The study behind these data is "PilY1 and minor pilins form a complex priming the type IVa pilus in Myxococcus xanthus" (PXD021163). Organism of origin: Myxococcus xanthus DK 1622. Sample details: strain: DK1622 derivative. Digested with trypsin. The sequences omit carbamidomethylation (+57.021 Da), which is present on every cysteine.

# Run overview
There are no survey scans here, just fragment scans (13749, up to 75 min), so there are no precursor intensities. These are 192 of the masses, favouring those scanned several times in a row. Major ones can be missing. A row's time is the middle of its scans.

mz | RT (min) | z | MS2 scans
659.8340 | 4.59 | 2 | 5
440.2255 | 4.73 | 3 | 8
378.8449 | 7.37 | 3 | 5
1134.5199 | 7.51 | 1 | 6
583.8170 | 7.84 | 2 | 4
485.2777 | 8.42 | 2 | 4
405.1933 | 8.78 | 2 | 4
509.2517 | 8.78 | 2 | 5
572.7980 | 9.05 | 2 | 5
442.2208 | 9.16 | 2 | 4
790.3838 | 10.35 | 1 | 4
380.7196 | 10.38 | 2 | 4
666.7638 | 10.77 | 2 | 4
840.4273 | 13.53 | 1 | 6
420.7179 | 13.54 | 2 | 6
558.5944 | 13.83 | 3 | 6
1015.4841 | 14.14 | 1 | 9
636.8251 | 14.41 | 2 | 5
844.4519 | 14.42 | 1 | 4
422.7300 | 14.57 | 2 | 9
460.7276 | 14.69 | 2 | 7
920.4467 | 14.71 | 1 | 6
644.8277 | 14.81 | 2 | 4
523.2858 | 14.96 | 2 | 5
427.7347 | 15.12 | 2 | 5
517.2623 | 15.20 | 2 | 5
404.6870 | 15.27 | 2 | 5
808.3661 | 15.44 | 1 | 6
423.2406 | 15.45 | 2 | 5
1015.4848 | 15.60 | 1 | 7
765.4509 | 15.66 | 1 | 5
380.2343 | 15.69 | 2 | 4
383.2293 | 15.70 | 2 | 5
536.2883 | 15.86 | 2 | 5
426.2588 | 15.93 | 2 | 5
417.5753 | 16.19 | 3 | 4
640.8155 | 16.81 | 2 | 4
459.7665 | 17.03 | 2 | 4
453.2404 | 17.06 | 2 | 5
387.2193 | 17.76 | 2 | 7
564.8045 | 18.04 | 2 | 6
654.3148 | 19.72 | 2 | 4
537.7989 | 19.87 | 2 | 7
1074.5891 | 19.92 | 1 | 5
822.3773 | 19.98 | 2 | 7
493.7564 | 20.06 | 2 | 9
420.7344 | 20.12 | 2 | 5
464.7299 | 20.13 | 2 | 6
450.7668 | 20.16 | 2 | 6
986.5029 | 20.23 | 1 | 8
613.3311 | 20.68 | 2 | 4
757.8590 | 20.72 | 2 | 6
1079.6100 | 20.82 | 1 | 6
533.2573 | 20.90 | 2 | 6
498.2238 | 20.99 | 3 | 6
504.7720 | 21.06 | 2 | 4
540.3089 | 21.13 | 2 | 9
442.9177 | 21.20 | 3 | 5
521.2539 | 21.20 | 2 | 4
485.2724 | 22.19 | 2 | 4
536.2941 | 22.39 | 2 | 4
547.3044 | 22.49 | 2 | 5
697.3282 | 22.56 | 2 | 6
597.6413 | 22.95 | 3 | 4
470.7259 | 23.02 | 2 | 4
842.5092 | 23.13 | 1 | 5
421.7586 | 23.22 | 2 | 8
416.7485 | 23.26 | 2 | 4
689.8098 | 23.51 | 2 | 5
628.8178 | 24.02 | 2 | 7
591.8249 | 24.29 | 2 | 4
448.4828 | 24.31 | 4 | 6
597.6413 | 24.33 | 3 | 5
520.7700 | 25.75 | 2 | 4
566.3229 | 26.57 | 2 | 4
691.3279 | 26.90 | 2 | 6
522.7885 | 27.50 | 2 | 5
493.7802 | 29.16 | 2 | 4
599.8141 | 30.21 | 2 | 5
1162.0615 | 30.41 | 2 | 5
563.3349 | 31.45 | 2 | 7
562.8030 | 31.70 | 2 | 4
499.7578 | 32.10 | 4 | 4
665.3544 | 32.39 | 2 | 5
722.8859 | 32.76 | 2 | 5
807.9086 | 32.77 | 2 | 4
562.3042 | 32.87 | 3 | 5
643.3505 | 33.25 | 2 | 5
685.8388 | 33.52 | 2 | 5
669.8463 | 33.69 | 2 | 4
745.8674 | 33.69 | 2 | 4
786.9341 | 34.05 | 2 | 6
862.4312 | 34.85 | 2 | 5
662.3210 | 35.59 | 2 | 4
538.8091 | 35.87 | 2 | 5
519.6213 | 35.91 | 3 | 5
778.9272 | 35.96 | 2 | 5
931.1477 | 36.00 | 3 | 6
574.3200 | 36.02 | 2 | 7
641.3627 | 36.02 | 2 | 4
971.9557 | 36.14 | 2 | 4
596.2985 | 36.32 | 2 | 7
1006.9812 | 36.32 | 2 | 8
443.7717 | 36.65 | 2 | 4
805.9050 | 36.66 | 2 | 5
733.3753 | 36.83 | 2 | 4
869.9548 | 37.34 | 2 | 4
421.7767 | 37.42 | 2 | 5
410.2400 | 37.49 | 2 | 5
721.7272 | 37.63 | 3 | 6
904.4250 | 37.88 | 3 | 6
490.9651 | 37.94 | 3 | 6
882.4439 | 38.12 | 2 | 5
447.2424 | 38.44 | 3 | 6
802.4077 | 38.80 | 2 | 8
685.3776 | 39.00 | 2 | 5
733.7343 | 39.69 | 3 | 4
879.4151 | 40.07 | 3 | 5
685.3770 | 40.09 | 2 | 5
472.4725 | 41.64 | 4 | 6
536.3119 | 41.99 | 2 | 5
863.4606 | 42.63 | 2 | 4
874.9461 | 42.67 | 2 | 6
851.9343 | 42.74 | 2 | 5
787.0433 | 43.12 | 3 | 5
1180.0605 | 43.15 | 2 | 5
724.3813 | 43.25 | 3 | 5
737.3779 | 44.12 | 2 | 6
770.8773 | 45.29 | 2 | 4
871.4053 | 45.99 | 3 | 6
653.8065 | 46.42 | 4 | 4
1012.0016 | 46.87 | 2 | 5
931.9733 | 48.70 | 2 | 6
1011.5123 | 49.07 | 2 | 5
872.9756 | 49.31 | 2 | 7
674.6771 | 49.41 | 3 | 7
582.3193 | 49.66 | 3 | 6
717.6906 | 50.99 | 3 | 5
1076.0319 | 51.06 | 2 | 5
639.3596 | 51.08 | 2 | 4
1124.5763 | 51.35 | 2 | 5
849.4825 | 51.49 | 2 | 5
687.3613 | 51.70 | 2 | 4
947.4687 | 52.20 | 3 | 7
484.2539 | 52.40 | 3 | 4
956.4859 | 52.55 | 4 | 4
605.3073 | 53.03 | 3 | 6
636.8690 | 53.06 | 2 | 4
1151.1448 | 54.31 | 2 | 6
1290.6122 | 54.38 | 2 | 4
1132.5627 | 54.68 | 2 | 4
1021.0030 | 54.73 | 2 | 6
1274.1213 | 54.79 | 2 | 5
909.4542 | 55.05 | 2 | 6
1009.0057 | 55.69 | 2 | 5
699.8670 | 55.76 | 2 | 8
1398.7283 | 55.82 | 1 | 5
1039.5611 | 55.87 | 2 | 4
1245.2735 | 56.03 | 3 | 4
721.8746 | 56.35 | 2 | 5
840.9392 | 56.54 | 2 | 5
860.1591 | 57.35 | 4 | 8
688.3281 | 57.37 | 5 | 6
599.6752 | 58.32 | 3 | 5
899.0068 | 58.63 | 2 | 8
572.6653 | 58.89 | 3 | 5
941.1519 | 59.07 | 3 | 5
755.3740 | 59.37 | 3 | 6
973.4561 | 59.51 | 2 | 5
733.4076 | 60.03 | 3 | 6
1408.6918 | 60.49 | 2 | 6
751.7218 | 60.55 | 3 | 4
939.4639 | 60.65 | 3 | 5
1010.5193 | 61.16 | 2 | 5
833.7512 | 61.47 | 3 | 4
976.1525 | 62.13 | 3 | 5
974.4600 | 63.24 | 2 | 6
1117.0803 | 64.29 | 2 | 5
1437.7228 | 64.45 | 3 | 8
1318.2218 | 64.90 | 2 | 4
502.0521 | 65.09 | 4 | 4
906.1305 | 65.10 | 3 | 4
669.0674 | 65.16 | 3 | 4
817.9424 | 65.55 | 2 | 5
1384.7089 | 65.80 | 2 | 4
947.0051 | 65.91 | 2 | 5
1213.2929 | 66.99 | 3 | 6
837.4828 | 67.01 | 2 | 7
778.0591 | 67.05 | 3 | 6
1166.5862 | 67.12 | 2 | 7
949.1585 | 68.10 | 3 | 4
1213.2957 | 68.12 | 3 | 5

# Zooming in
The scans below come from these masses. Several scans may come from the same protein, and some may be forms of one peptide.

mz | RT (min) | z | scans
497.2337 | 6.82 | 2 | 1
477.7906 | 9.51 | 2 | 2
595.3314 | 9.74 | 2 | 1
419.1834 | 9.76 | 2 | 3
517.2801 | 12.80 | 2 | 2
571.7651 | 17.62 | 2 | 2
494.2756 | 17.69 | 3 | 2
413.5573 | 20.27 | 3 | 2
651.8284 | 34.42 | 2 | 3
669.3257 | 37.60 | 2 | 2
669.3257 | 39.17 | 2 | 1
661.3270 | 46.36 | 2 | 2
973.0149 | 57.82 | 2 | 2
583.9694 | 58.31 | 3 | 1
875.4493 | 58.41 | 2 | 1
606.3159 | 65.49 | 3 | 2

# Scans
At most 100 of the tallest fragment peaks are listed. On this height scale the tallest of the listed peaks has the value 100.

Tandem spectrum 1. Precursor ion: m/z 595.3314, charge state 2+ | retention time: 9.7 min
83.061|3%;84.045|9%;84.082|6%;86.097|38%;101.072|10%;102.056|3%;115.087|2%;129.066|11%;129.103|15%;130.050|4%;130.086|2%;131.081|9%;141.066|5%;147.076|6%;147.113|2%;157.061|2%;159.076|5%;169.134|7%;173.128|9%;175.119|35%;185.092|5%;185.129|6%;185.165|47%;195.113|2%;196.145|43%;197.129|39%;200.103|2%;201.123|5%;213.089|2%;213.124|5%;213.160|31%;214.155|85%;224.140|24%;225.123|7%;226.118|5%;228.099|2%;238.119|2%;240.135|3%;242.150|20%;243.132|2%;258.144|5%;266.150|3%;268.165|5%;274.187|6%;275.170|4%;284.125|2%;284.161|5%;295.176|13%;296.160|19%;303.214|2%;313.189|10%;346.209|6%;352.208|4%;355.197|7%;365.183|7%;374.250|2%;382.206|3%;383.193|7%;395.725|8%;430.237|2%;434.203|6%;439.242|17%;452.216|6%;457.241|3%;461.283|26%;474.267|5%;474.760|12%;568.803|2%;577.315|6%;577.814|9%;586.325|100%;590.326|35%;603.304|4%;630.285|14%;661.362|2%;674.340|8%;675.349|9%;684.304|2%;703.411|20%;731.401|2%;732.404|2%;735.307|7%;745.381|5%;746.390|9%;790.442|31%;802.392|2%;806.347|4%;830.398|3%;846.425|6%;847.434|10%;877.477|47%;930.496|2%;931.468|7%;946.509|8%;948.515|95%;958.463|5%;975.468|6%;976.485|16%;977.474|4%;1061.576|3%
Explained peaks: y1 +R (175.119), y2 +K (303.214), y3 +A (374.250), y4 +S (461.283), y5 +E (590.326), y6 +I (703.411), y6^2 (352.208), y7 +S (790.442), y7^2 (395.725), y8 +S (877.477), y8^2 (439.242), y9 +A (948.515), y9^2 (474.760), b2 +QI (242.150), b3 +A (313.189), y8-18^2 (430.237), y9-18 (930.496), b2-18 (224.140), b2-17 (225.123), b3-18 (295.176), b3-17 (296.160), b4-18 (382.206), b4-17 (383.193), a1 (101.072), a2 (214.155), parent-18^2 (586.325), int AS-28 (131.081), int AS-18 (141.066), int AS (159.076), int SI-28 (173.128), int IA (185.129), int SI (201.123), int IE (243.132), imm E-18 (84.045), imm K-17 (84.082), imm L/I (86.097), imm E (102.056)
Proposed sequence: QIASSIESAKR, confident
Protein: ATP synthase subunit b (atpF, Q1DF98)

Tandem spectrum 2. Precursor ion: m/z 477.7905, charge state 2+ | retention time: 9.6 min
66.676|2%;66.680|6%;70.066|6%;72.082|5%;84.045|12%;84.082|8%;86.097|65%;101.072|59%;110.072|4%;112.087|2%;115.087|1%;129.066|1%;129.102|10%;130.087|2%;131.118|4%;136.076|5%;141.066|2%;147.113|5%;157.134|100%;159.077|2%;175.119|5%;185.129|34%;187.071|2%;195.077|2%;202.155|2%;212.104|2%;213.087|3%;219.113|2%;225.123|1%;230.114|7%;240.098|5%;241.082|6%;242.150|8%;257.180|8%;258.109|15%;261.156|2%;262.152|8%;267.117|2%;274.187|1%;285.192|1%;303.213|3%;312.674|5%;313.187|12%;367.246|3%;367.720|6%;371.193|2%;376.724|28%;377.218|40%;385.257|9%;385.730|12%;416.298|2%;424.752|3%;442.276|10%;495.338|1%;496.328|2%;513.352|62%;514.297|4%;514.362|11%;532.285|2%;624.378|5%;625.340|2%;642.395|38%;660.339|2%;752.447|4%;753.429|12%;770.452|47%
Explained peaks: y1 +K (147.113), y2 +R (303.213), y3 +L (416.298), y4 +P (513.352), y4^2 (257.180), y5 +E (642.395), y6 +Q (770.452), y6^2 (385.730), y7^2 +L (442.276), b2 +AL (185.129), b3 +Q (313.187), y1-18 (129.102), y1-17 (130.087), y4-18 (495.338), y4-17 (496.328), y5-18 (624.378), y6-18 (752.447), y6-17 (753.429), y6-18^2 (376.724), y6-17^2 (377.218), a2 (157.134), a3 (285.192), int QE-28 (230.114), int QE-18 (240.098), int LQ (242.150), int QE (258.109), int PLR (367.246), int LQE (371.193), imm P (70.066), imm E-18 (84.045), imm K-17 (84.082), imm L/I (86.097), imm Q (101.072), imm R-17 (112.087)
Proposed sequence: ALQEPLRK, confident
Protein: Chaperonin GroEL 1 (groEL1, Q1D3Y5)

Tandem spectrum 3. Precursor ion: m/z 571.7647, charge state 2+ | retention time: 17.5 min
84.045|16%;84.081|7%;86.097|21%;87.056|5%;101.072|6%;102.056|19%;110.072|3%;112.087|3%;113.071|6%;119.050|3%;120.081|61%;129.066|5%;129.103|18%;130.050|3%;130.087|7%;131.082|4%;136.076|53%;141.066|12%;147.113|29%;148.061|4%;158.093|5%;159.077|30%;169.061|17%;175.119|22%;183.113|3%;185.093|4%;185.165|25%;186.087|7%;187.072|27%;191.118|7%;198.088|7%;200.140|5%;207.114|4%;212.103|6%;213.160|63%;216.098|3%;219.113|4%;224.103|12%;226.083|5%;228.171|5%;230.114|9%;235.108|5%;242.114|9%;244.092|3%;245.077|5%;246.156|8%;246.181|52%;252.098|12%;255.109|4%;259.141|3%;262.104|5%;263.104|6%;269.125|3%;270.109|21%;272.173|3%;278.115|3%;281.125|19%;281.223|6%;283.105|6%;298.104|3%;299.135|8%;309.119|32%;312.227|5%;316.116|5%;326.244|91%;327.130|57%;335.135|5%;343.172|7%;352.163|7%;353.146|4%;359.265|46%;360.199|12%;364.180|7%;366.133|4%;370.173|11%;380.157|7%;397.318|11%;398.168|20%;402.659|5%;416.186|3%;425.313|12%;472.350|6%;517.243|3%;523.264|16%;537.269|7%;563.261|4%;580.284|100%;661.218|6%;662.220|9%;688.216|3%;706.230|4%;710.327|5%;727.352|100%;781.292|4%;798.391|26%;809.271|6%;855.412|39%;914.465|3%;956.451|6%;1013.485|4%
Explained peaks: y1 +R (175.119), y2 +A (246.156), y3 +N (360.199), y4 +Y (523.264), y5 +G (580.284), y6 +F (727.352), y6^2 (364.180), y7 +A (798.391), y8 +G (855.412), y9 +T (956.451), y10 +G (1013.485), b2 +EG (187.072), y1-17 (158.093), y3-17 (343.172), y6-17 (710.327), b2-18 (169.061), b3-18 (270.109), b4-18 (327.130), b5-18 (398.168), a1 (102.056), a2 (159.077), int GA-28 (101.072), int GA (129.066), int NA (186.087), int AF-28 (191.118), int GTG-18 (198.088), int TGA-18 (212.103), int GTG (216.098), int AF (219.113), int TGA (230.114), int YN (278.115), int GYN (335.135), imm E-18 (84.045), imm N (87.056), imm R-17 (112.087), imm F (120.081), imm Y (136.076)
Proposed sequence: EGTGAFGYNAR, confident
Protein: Chaperonin GroEL 1 (groEL1, Q1D3Y5)

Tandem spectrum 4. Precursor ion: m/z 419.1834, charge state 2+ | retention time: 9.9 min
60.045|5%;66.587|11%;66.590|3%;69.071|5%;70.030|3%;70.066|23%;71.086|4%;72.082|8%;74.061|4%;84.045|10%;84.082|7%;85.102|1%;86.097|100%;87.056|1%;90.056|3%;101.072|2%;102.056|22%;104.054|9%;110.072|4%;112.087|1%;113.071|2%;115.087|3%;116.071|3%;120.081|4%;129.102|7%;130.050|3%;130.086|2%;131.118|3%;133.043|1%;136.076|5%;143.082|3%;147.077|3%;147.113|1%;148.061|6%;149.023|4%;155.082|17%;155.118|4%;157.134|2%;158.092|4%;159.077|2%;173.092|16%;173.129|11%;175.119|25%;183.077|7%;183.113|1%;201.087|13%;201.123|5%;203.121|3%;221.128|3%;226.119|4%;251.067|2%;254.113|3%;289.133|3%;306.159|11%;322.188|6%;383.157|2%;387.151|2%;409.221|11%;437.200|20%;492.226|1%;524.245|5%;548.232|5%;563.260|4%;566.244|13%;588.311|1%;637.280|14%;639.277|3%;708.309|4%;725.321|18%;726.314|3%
Explained peaks: y1 +R (175.119), y2 +M (306.159), y3 +M (437.200), y4 +E (566.244), y5 +A (637.280), b2 +EA (201.087), y1-17 (158.092), y2-17 (289.133), y4-18 (548.232), b2-18 (183.077), b3-18 (254.113), b4-18 (383.157), a1 (102.056), a2 (173.092), imm E-18 (84.045), imm M (104.054), imm R-17 (112.087)
Proposed sequence: EAAEMMR, confident
Protein: ATP synthase subunit b (atpF, Q1DF98)

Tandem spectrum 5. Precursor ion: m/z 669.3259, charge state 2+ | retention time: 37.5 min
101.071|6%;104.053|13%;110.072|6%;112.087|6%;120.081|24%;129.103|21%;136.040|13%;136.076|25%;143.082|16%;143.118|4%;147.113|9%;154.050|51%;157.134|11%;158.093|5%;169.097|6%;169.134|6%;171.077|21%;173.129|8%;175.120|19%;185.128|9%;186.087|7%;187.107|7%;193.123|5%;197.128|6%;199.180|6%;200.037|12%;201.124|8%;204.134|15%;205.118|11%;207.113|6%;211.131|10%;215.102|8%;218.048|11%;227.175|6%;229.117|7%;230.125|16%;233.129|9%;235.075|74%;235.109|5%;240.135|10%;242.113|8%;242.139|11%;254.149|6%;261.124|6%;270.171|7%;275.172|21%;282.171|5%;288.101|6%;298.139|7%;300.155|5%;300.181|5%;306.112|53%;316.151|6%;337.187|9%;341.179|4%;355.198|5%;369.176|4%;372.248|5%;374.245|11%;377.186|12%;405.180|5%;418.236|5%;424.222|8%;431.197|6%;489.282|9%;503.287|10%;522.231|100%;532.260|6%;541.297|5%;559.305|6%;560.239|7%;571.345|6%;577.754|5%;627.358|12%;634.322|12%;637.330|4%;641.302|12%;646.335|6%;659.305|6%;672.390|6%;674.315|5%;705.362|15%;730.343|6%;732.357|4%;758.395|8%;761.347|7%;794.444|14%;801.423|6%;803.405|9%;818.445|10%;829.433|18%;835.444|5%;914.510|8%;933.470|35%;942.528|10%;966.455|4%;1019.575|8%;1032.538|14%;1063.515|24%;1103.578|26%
Explained peaks: y1 +K (147.113), y2 +G (204.134), y3 +A (275.172), y5 +EV (503.287), y6 +M (634.322), y7 +A (705.362), y8 +L (818.445), y9 +D (933.470), y10 +V (1032.538), y11 +A (1103.578), b2 +SM[Oxidation] (235.075), b3 +A (306.112), b4 +V (405.180), y1-18 (129.103), y2-17 (187.107), y8-17 (801.423), b2-64 (171.077), b3-64 (242.113), b3-18 (288.101), b4-64 (341.179), a4 (377.186), parent-64^2 (637.330), int DLA (300.155), int DLAM (431.197), imm M (104.053)
Proposed sequence: SM[Oxidation]AVDLAMEVAGK, confident
Protein: ATP synthase subunit b (atpF, Q1DF98)

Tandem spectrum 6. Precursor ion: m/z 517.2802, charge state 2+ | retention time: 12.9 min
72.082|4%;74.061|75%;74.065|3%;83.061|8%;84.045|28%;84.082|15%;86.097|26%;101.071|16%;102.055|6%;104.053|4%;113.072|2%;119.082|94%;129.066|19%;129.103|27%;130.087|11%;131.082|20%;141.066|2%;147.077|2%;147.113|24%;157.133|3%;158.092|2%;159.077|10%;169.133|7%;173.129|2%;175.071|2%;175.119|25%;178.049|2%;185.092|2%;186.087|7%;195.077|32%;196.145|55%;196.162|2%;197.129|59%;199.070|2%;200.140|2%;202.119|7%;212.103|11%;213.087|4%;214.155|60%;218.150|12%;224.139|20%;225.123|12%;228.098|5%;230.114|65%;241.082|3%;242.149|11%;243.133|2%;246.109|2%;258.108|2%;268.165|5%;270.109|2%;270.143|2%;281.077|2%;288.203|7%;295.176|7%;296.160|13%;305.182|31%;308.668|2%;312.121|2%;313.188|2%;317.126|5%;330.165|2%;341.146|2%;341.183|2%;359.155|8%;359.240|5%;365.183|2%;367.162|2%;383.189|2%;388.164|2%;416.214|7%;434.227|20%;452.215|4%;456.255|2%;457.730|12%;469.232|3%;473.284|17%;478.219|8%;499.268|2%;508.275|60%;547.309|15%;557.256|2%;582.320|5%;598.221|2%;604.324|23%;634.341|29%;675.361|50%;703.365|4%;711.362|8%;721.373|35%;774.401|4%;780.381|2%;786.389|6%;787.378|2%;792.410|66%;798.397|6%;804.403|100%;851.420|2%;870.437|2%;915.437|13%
Compared with scan 1, the neutral mass is about 156.10 Da lighter. Recurring here: that scan's b2 and b3. Shifted by that mass: that scan's y2 to 147.113 (y1 here), y3 to 218.150 (y2 here), y4 to 305.182 (y3 here), y5 to 434.227 (y4 here), y6 to 547.309 (y5 here).
Explained peaks: y1 +K (147.113), y2 +A (218.150), y3 +S (305.182), y4 +E (434.227), y5 +I (547.309), y6 +S (634.341), y7 +S (721.373), y8 +A (792.410), b2 +QI (242.149), b3 +A (313.188), y1-18 (129.103), y1-17 (130.087), y2-18 (200.140), y4-18 (416.214), y6-18^2 (308.668), y7-18 (703.365), y8-18 (774.401), b2-18 (224.139), b2-17 (225.123), b3-18 (295.176), b3-17 (296.160), b4-17 (383.189), b6-18 (582.320), b7-18 (711.362), b8-18 (798.397), a1 (101.071), a2 (214.155), parent-18^2 (508.275), int ASS-18 (228.098), int ASS (246.109), int SIE (330.165), imm E-18 (84.045), imm K-17 (84.082), imm L/I (86.097), imm E (102.055)
Proposed sequence: QIASSIESAK, confident
Protein: ATP synthase subunit b (atpF, Q1DF98)
Probable second peptide in the scan: TQEAMNAIR, charge 2, m/z 517.26; its peaks: y1 (175.119), b2 (230.114), y2 (288.203), b3 (359.155), y3 (359.240), y4 (473.284), y5 (604.324), y6 (675.361), y7 (804.403)

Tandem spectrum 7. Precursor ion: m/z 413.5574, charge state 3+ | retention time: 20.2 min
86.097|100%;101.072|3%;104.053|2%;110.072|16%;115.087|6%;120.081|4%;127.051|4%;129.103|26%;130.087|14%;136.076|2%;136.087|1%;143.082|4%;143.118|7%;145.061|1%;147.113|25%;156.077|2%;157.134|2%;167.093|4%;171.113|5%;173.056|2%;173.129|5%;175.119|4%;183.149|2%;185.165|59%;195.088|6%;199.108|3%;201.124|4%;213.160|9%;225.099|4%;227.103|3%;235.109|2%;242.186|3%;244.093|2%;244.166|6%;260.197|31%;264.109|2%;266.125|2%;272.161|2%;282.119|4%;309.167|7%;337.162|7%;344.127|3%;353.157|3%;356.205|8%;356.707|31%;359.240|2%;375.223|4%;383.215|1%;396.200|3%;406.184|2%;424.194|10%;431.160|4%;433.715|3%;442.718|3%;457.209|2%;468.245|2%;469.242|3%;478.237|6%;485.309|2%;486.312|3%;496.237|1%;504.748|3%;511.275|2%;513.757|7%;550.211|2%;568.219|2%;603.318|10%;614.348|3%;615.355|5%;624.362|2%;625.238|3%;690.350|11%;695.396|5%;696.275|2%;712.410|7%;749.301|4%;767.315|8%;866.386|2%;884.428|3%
Explained peaks: y1 +K (147.113), y2 +L (260.197), y3 +D (375.223), y5 +PM (603.318), y6 +S (690.350), y8 +GH (884.428), y8^2 (442.718), y9^2 +A (478.237), y10^2 +A (513.757), b2 +LV (213.160), y1-18 (129.103), y1-17 (130.087), y2-18 (242.186), y6-17^2 (337.162), y8-18^2 (433.715), y10-18^2 (504.748), a2 (185.165), int AA-28 (115.087), int AA (143.082), int VA-28 (143.118), int GH-28 (167.093), int VA (171.113), int GH (195.088), int HS (225.099), int GHS-18 (264.109), int AGH (266.125), int GHS (282.119), int PMD (344.127), int AGHS (353.157), int SPMD (431.160), int PMDL (457.209), imm L/I (86.097), imm M (104.053), imm H (110.072)
Proposed sequence: LVAAGHSPMDLK, confident
Protein: Chaperonin GroEL 1 (groEL1, Q1D3Y5)

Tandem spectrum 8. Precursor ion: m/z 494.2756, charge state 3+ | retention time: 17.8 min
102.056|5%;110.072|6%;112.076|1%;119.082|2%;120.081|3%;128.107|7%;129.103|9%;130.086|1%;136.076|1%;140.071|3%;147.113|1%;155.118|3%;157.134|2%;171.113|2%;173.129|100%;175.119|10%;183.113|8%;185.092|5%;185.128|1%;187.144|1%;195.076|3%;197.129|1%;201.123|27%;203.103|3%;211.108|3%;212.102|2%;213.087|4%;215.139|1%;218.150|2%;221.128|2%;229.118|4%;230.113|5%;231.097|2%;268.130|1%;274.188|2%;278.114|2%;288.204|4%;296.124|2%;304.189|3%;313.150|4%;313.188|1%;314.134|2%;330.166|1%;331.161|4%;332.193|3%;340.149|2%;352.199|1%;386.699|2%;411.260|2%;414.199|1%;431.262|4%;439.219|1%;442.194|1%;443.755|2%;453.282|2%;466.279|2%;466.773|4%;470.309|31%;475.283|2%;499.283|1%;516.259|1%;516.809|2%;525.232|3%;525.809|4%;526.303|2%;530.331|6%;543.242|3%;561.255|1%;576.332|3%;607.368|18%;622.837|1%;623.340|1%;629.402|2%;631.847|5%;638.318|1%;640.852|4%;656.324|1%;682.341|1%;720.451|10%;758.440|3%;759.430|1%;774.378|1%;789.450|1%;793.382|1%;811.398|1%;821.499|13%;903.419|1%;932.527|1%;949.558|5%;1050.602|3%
Explained peaks: y1 +R (175.119), y2 +V (274.188), y4 +PV (470.309), y5 +H (607.368), y5^2 (304.189), y6 +L (720.451), y7 +T (821.499), y8 +Q (949.558), y8^2 (475.283), y9 +T (1050.602), y9^2 (525.809), y10^2 +T (576.332), y11^2 +E (640.852), b2 +TV (201.123), b3 +E (330.166), y4-17 (453.282), y8-17 (932.527), y8-18^2 (466.279), y8-17^2 (466.773), y11-18^2 (631.847), b2-18 (183.113), a2 (173.129), int TT-18 (185.092), int TL-28 (187.144), int PV (197.129), int TT (203.103), int TQ-18 (212.102), int ET-18 (213.087), int TL (215.139), int TQ (230.113), int ET (231.097), int TTQ-18 (313.150), int TTQ (331.161), int TLH (352.199), imm E (102.056), imm H (110.072)
Proposed sequence: TVETTQTLHPVVR, confident
Protein: Outer membrane protein beta-barrel domain-containing protein (MXAN_5300, Q1D1M2)
Probable second peptide in the scan: EVEVVVNAK, charge 2, m/z 493.78; its peaks: y1 (147.113), y2 (218.150), b2 (229.118), y3 (332.193), y4 (431.262), y5 (530.331), y6 (629.402), y7 (758.440)

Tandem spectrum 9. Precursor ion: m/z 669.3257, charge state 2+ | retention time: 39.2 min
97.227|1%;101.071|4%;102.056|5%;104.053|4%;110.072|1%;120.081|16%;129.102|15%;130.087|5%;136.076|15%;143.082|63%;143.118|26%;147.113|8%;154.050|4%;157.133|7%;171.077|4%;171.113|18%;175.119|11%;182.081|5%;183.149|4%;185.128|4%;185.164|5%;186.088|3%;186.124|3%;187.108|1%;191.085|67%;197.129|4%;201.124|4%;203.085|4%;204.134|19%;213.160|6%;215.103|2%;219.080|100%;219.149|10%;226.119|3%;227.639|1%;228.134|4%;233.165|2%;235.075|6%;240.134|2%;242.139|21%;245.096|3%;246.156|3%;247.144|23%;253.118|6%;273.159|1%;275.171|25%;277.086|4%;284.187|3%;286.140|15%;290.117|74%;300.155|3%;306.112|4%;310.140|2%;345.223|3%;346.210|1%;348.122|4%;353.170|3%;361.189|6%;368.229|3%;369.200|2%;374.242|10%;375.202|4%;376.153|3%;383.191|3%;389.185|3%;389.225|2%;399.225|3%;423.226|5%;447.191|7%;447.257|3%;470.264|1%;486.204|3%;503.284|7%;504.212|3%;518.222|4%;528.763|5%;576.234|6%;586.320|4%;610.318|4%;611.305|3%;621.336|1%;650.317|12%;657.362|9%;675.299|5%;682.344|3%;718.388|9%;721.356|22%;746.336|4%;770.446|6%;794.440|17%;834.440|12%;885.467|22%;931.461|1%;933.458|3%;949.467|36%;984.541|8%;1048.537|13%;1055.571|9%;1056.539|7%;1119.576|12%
Same precursor as scan 5, but 2 min later. A modification may sit on another residue here, which would move the fragments between the two sites. Shared peaks include that scan's y1, y2, y3 and y5.
Explained peaks: y1 +K (147.113), y2 +G (204.134), y3 +A (275.171), y4 +V (374.242), y5 +E (503.284), y6 +M[Oxidation] (650.317), y7 +A (721.356), y8 +L (834.440), y9 +D (949.467), y10 +V (1048.537), y11 +A (1119.576), b2 +SM (219.080), b3 +A (290.117), b4 +V (389.185), b5 +D (504.212), y1-18 (129.102), y1-17 (130.087), y2-18 (186.124), y2-17 (187.108), y6-64 (586.320), y8-64 (770.446), y9-64 (885.467), y9-18 (931.461), y10-64 (984.541), y11-64 (1055.571), b5-18 (486.204), a2 (191.085), a4 (361.189), int AV-28 (143.118), int LA-28 (157.133), int AV (171.113), int LA (185.128), int MA (203.085), int VD (215.103), int VAG (228.134), int M[Oxidation]E (277.086), int AVD (286.140), int DLA (300.155), int AM[Oxidation]E (348.122), int M[Oxidation]EV (376.153), int AVDL (399.225), int DLAM[Oxidation] (447.191), imm E (102.056), imm M (104.053)
Proposed sequence: SMAVDLAM[Oxidation]EVAGK, confident
Protein: ATP synthase subunit b (atpF, Q1DF98)

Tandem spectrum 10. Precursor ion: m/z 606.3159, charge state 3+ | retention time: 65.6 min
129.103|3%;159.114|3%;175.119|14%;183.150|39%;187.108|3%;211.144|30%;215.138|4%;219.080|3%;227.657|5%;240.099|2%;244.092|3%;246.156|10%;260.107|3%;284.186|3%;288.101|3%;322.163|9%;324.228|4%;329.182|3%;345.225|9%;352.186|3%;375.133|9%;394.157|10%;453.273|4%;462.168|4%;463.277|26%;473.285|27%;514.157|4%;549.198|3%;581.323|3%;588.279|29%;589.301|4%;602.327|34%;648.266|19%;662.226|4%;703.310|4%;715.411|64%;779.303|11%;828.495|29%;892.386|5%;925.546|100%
Explained peaks: y1 +R (175.119), y2 +A (246.156), y3 +V (345.225), y4 +Q (473.285), y5 +E (602.327), y6 +L (715.411), y7 +L (828.495), y8 +P (925.546), y8^2 (463.277), b2 +VS (187.108), b6 (648.266), b7 +M (779.303), b8 +I (892.386), a2 (159.114), int IP-28 (183.150), int IP (211.144), int SM (219.080), int QD (244.092), int MQ (260.107), int IPL (324.228), int MQD (375.133), int PLLE (453.273), int SMQD (462.168)
Proposed sequence: VSSMQDMIPLLEQVAR, confident
Protein: Chaperonin GroEL 1 (groEL1, Q1D3Y5)

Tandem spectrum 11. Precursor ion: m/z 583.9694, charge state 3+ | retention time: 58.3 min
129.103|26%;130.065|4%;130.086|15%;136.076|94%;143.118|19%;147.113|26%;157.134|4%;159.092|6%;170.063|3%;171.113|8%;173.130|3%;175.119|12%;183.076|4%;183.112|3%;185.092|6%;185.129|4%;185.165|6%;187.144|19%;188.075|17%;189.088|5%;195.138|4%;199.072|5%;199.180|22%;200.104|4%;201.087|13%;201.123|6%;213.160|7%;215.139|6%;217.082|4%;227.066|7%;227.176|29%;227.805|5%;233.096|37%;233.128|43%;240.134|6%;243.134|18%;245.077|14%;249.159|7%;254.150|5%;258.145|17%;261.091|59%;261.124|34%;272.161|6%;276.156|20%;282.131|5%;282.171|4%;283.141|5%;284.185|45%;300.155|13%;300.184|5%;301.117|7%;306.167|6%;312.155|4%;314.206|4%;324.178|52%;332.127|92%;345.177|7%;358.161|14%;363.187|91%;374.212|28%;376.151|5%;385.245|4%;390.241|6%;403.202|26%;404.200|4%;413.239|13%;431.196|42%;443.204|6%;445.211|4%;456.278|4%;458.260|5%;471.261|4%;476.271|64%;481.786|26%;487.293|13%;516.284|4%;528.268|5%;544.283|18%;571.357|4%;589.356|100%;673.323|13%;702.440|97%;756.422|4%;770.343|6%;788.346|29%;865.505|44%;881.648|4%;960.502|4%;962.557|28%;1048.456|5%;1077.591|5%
Explained peaks: y1 +K (147.113), y2 +E (276.156), y3 +S (363.187), y4 +I (476.271), y5 +L (589.356), y6 +I (702.440), y7 +Y (865.505), y8 +P (962.557), y8^2 (481.786), y9 +D (1077.591), b2 +ME (261.091), b3 +A (332.127), b4 +V (431.196), b5 +L (544.283), b6 +E (673.323), b7 +D (788.346), y1-18 (129.103), y1-17 (130.086), y2-18 (258.145), y3-18 (345.177), y4-18 (458.260), b7-18 (770.343), a2 (233.096), a4 (403.202), a5 (516.284), int AV-28 (143.118), int AV (171.113), int IS-28 (173.130), int EA-18 (183.076), int IS-18 (183.112), int VL-28 (185.165), int SE-28 (189.088), int SE-18 (199.072), int IL-28 (199.180), int EA (201.087), int IS (201.123), int VL (213.160), int LE-28 (215.139), int SE (217.082), int ED-18 (227.066), int IL (227.176), int PY-28 (233.128), int LE (243.134), int ED (245.077), int PY (261.124), int EAV (300.155), int LIS (314.206), int LED (358.161), int DPY (376.151), int YIL (390.241), int EAVL (413.239), int PYIL (487.293), imm Y (136.076)
Proposed sequence: MEAVLEDPYILISEK, confident
Protein: Chaperonin GroEL 1 (groEL1, Q1D3Y5)

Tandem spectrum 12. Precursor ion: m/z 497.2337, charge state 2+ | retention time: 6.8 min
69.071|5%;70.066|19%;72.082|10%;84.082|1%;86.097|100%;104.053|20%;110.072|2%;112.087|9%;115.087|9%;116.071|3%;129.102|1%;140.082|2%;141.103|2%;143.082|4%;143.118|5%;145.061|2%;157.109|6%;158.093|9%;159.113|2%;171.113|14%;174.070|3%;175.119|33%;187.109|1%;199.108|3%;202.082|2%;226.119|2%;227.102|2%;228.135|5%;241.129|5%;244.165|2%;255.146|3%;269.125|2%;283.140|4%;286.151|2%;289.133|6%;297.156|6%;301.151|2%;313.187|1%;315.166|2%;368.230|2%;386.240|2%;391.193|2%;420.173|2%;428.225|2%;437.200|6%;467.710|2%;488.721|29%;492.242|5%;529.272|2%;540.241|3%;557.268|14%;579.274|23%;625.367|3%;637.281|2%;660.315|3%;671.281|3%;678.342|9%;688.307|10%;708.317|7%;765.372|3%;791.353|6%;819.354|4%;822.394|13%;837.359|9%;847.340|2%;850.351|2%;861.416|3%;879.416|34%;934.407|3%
Compared with scan 4, the neutral mass is about 156.10 Da heavier. Shared peaks include scan 4's y1, y3 and y5.
Explained peaks: y1 +R (175.119), y3 +MM (437.200), y5 +AE (637.281), y6 +A (708.317), y7 +E (837.359), b2 +RE (286.151), b4 +AA (428.225), b5 +E (557.268), b6 +M (688.307), b7 +M (819.354), y1-18 (157.109), y1-17 (158.093), y2-17 (289.133), y3-17 (420.173), b2-17 (269.125), b5-17 (540.241), b6-17 (671.281), a5 (529.272), a6 (660.315), a7 (791.353), parent-17^2 (488.721), imm M (104.053), imm R-17 (112.087)
Proposed sequence: REAAEMMR, confident
Protein: ATP synthase subunit b (atpF, Q1DF98)
Probable second peptide in the scan: IGGSVSTSER, charge 2, m/z 496.75; its peaks: b2 (171.113), b3 (228.135), b4 (315.166), y3 (391.193), y4 (492.242), y5 (579.274), y6 (678.342), y7 (765.372), y8 (822.394), y9 (879.416)

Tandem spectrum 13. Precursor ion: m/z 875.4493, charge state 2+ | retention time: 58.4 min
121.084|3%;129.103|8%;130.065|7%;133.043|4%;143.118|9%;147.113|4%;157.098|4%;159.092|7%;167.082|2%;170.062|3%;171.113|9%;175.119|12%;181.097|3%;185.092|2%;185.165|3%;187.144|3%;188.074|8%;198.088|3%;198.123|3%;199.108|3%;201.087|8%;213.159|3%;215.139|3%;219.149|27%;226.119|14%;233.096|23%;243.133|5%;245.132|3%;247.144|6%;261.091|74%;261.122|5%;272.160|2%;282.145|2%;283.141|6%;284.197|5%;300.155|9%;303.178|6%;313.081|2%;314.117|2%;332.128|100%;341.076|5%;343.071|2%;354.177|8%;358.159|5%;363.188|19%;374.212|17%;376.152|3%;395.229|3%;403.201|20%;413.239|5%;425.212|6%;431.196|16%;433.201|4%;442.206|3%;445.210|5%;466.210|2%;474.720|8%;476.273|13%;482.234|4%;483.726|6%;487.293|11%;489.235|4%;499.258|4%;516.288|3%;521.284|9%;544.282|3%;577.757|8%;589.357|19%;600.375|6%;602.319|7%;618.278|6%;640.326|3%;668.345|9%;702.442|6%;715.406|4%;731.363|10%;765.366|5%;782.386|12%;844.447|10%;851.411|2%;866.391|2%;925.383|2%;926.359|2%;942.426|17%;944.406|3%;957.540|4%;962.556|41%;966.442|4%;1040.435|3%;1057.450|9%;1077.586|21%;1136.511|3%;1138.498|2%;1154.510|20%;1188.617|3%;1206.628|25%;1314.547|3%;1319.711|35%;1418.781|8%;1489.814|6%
Same neutral mass as scan 11, in a different charge state and at about the same time. Shared peaks include that scan's b5, y1, y3, y4, y5, y6, y8 and y9.
Explained peaks: y1 +K (147.113), y3 +SE (363.188), y4 +I (476.273), y5 +L (589.357), y6 +I (702.442), y8 +PY (962.556), y9 +D (1077.586), y10 +E (1206.628), y11 +L (1319.711), y12 +V (1418.781), y13 +A (1489.814), b2 +ME (261.091), b3 +A (332.128), b4 +V (431.196), b5 +L (544.282), y1-18 (129.103), y10-18 (1188.617), b3-18 (314.117), a2 (233.096), a4 (403.201), a5 (516.288), int AV-28 (143.118), int AV (171.113), int VL-28 (185.165), int EA (201.087), int VL (213.159), int LE-28 (215.139), int LE (243.133), int PY (261.122), int EAV-18 (282.145), int AVL (284.197), int EAV (300.155), int LED (358.159), int DPY (376.152), int EAVL (413.239), int PYIL (487.293), int DPYI (489.235), int PYILI (600.375)
Proposed sequence: MEAVLEDPYILISEK, confident
Protein: Chaperonin GroEL 1 (groEL1, Q1D3Y5)

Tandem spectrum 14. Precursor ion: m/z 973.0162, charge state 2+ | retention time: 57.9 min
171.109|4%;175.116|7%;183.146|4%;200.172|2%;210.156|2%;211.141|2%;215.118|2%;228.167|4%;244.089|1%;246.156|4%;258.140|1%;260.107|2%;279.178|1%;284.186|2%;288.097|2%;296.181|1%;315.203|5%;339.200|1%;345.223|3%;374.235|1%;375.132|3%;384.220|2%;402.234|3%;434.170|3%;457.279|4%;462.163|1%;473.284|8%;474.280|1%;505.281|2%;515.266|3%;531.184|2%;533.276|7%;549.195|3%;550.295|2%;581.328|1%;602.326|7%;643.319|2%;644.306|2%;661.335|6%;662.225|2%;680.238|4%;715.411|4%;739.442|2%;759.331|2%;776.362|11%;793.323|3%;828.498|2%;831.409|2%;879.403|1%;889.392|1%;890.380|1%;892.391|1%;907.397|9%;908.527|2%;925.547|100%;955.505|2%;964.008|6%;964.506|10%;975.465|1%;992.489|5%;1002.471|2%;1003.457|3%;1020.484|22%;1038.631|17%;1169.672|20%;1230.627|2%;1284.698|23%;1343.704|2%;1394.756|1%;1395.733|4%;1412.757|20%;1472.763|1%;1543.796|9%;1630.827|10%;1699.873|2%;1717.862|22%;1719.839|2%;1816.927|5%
Compared with scan 10, the neutral mass is about 128.09 Da heavier. The peaks in common include scan 10's y2, y3, y4, y5, y6, y7 and y8. Moved by the same mass: that scan's b2 to 315.203 (b3 here), b6 to 776.362 (b7 here), b7 to 907.397 (b8 here), b8 to 1020.484 (b9 here).
Explained peaks: y2 +AR (246.156), y3 +V (345.223), y4 +Q (473.284), y5 +E (602.326), y6 +L (715.411), y7 +L (828.498), y8 +P (925.547), y9 +I (1038.631), y10 +M (1169.672), y11 +D (1284.698), y12 +Q (1412.757), y13 +M (1543.796), y14 +S (1630.827), y15 +S (1717.862), y16 +V (1816.927), b3 +KVS (315.203), b4 +S (402.234), b5 +M (533.276), b6 +Q (661.335), b7 +D (776.362), b8 +M (907.397), b9 +I (1020.484), b11 +PL (1230.627), b12 +L (1343.704), b15 +EQV (1699.873), y8-17 (908.527), y12-18 (1394.756), y12-17 (1395.733), b4-18 (384.220), b5-18 (515.266), b6-18 (643.319), b6-17 (644.306), b7-17 (759.331), b8-18 (889.392), b8-17 (890.380), b9-18 (1002.471), b9-17 (1003.457), a5 (505.281), a8 (879.403), a9 (992.489), parent-18^2 (964.008), parent-17^2 (964.506), int MQ (260.107), int MQD (375.132), int SSMQ (434.170), int SMQD (462.163), int PLLEQ (581.328)
Proposed sequence: KVSSMQDMIPLLEQVAR, confident
Protein: Chaperonin GroEL 1 (groEL1, Q1D3Y5)

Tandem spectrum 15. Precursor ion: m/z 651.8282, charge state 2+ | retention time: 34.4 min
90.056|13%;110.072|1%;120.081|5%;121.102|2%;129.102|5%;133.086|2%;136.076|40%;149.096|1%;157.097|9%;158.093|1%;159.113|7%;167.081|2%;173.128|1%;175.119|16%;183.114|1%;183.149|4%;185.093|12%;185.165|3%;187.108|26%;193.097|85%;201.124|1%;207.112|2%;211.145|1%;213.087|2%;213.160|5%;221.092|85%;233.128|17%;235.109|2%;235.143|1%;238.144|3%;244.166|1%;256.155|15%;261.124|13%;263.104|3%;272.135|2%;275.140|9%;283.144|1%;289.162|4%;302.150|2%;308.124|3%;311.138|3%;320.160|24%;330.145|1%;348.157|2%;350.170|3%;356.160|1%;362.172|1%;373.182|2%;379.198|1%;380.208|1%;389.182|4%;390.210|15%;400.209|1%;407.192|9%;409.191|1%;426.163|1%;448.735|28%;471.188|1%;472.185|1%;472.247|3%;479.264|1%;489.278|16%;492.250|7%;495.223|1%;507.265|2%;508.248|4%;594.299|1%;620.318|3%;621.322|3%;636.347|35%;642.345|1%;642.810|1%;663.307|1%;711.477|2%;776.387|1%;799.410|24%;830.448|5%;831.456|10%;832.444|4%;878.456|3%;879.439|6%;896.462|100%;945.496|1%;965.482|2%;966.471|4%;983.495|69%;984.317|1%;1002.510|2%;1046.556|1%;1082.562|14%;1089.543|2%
Explained peaks: y1 +R (175.119), y2 +N (289.162), y3 +T (390.210), y4 +V (489.278), y5 +F (636.347), y6 +Y (799.410), y6^2 (400.209), y7 +P (896.462), y7^2 (448.735), y8 +S (983.495), y8^2 (492.250), y9 +V (1082.562), b2 +GY (221.092), b3 +V (320.160), b4 +S (407.192), y1-17 (158.093), y2-17 (272.135), y3-17 (373.182), y4-17 (472.247), y7-18 (878.456), y7-17 (879.439), y8-18 (965.482), y8-17 (966.471), b3-18 (302.150), b4-18 (389.182), a2 (193.097), a4 (379.198), int SP-28 (157.097), int VS-28 (159.113), int SP-18 (167.081), int VT-28 (173.128), int VT-18 (183.114), int SP (185.093), int VS (187.108), int VT (201.124), int PY-28 (233.128), int PY (261.124), int YF-28 (283.144), int YF (311.138), int SPY-18 (330.145), int SPY (348.157), int YVS (350.170), int SPYF (495.223), imm F (120.081), imm Y (136.076)
Proposed sequence: GYVSPYFVTNR, confident
Protein: Chaperonin GroEL 1 (groEL1, Q1D3Y5)

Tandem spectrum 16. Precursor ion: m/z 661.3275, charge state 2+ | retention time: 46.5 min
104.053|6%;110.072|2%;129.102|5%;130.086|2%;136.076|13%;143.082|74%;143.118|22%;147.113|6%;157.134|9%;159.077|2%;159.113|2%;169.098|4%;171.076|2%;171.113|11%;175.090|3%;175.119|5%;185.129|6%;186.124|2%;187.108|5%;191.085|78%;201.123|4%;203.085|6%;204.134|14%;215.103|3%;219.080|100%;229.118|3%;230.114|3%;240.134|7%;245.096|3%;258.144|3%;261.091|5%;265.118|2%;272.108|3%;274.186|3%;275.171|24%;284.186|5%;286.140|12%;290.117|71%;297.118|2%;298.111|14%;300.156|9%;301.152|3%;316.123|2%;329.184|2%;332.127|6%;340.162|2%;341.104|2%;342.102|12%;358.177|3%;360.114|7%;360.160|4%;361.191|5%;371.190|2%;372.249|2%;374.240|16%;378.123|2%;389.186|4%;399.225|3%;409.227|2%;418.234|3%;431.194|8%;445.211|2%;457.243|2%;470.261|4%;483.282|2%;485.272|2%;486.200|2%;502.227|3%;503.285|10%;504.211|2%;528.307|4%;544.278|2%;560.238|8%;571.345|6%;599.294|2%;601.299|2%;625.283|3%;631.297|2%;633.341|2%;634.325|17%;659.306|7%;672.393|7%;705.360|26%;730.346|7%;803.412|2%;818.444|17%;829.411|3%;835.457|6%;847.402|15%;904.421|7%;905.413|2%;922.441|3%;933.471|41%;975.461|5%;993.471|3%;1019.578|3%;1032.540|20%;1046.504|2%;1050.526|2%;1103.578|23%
Relative to scan 9, the neutral mass is about 16.00 Da lighter. Shared peaks include scan 9's b3, b4, b5, y1, y2, y3, y4 and y5. Moved by the same mass: scan 9's y6 to 634.325, y7 to 705.360, y8 to 818.444, y9 to 933.471, y10 to 1032.540.
Explained peaks: y1 +K (147.113), y2 +G (204.134), y3 +A (275.171), y4 +V (374.240), y5 +E (503.285), y6 +M (634.325), y7 +A (705.360), y8 +L (818.444), y9 +D (933.471), y10 +V (1032.540), y11 +A (1103.578), b2 +SM (219.080), b3 +A (290.117), b4 +V (389.186), b5 +D (504.211), y1-18 (129.102), y1-17 (130.086), y2-18 (186.124), y2-17 (187.108), y3-17 (258.144), y5-18 (485.272), b3-18 (272.108), b5-18 (486.200), a2 (191.085), a4 (361.191), int AV-28 (143.118), int LA-28 (157.134), int AV (171.113), int MA-28 (175.090), int LA (185.129), int DL-28 (201.123), int MA (203.085), int VD (215.103), int DL (229.118), int ME (261.091), int AVD (286.140), int DLA (300.156), int AME (332.127), int MEV (360.160), int AVDL (399.225), int DLAM (431.194), int LAME (445.211), imm M (104.053)
Proposed sequence: SMAVDLAMEVAGK, confident
Protein: ATP synthase subunit b (atpF, Q1DF98)

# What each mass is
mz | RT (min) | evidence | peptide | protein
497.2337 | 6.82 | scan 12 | REAAEMMR | atpF
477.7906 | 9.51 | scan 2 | ALQEPLRK | groEL1
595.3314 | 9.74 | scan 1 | QIASSIESAKR | atpF
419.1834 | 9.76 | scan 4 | EAAEMMR | atpF
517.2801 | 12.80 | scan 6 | QIASSIESAK | atpF
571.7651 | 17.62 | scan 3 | EGTGAFGYNAR | groEL1
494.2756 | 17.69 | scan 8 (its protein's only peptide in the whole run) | TVETTQTLHPVVR | Outer membrane protein beta-barrel domain-containing protein (Q1D1M2) (rests on one peptide)
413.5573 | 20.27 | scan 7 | LVAAGHSPMDLK | groEL1
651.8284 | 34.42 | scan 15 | GYVSPYFVTNR | groEL1
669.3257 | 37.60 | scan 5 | SM[Oxidation]AVDLAMEVAGK | atpF
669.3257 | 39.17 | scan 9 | SMAVDLAM[Oxidation]EVAGK | atpF
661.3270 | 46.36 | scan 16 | SMAVDLAMEVAGK | atpF
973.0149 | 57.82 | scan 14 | KVSSMQDMIPLLEQVAR | groEL1
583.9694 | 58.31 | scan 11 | MEAVLEDPYILISEK | groEL1
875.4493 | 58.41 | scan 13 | MEAVLEDPYILISEK | groEL1
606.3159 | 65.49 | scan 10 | VSSMQDMIPLLEQVAR | groEL1

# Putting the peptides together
- Scans 1, 4, 5, 6, 9, 12 and 16: 5 peptides of ATP synthase subunit b (atpF, Q1DF98). These scans cover residues 52-62, 83-90 and 135-147 of its 184 residues.
- Scans 2, 3, 7, 10, 11, 13, 14 and 15: 7 peptides of Chaperonin GroEL 1 (groEL1, Q1D3Y5). These scans cover residues 106-117, 198-208, 211-242, 445-452 and 470-480 of its 547 residues.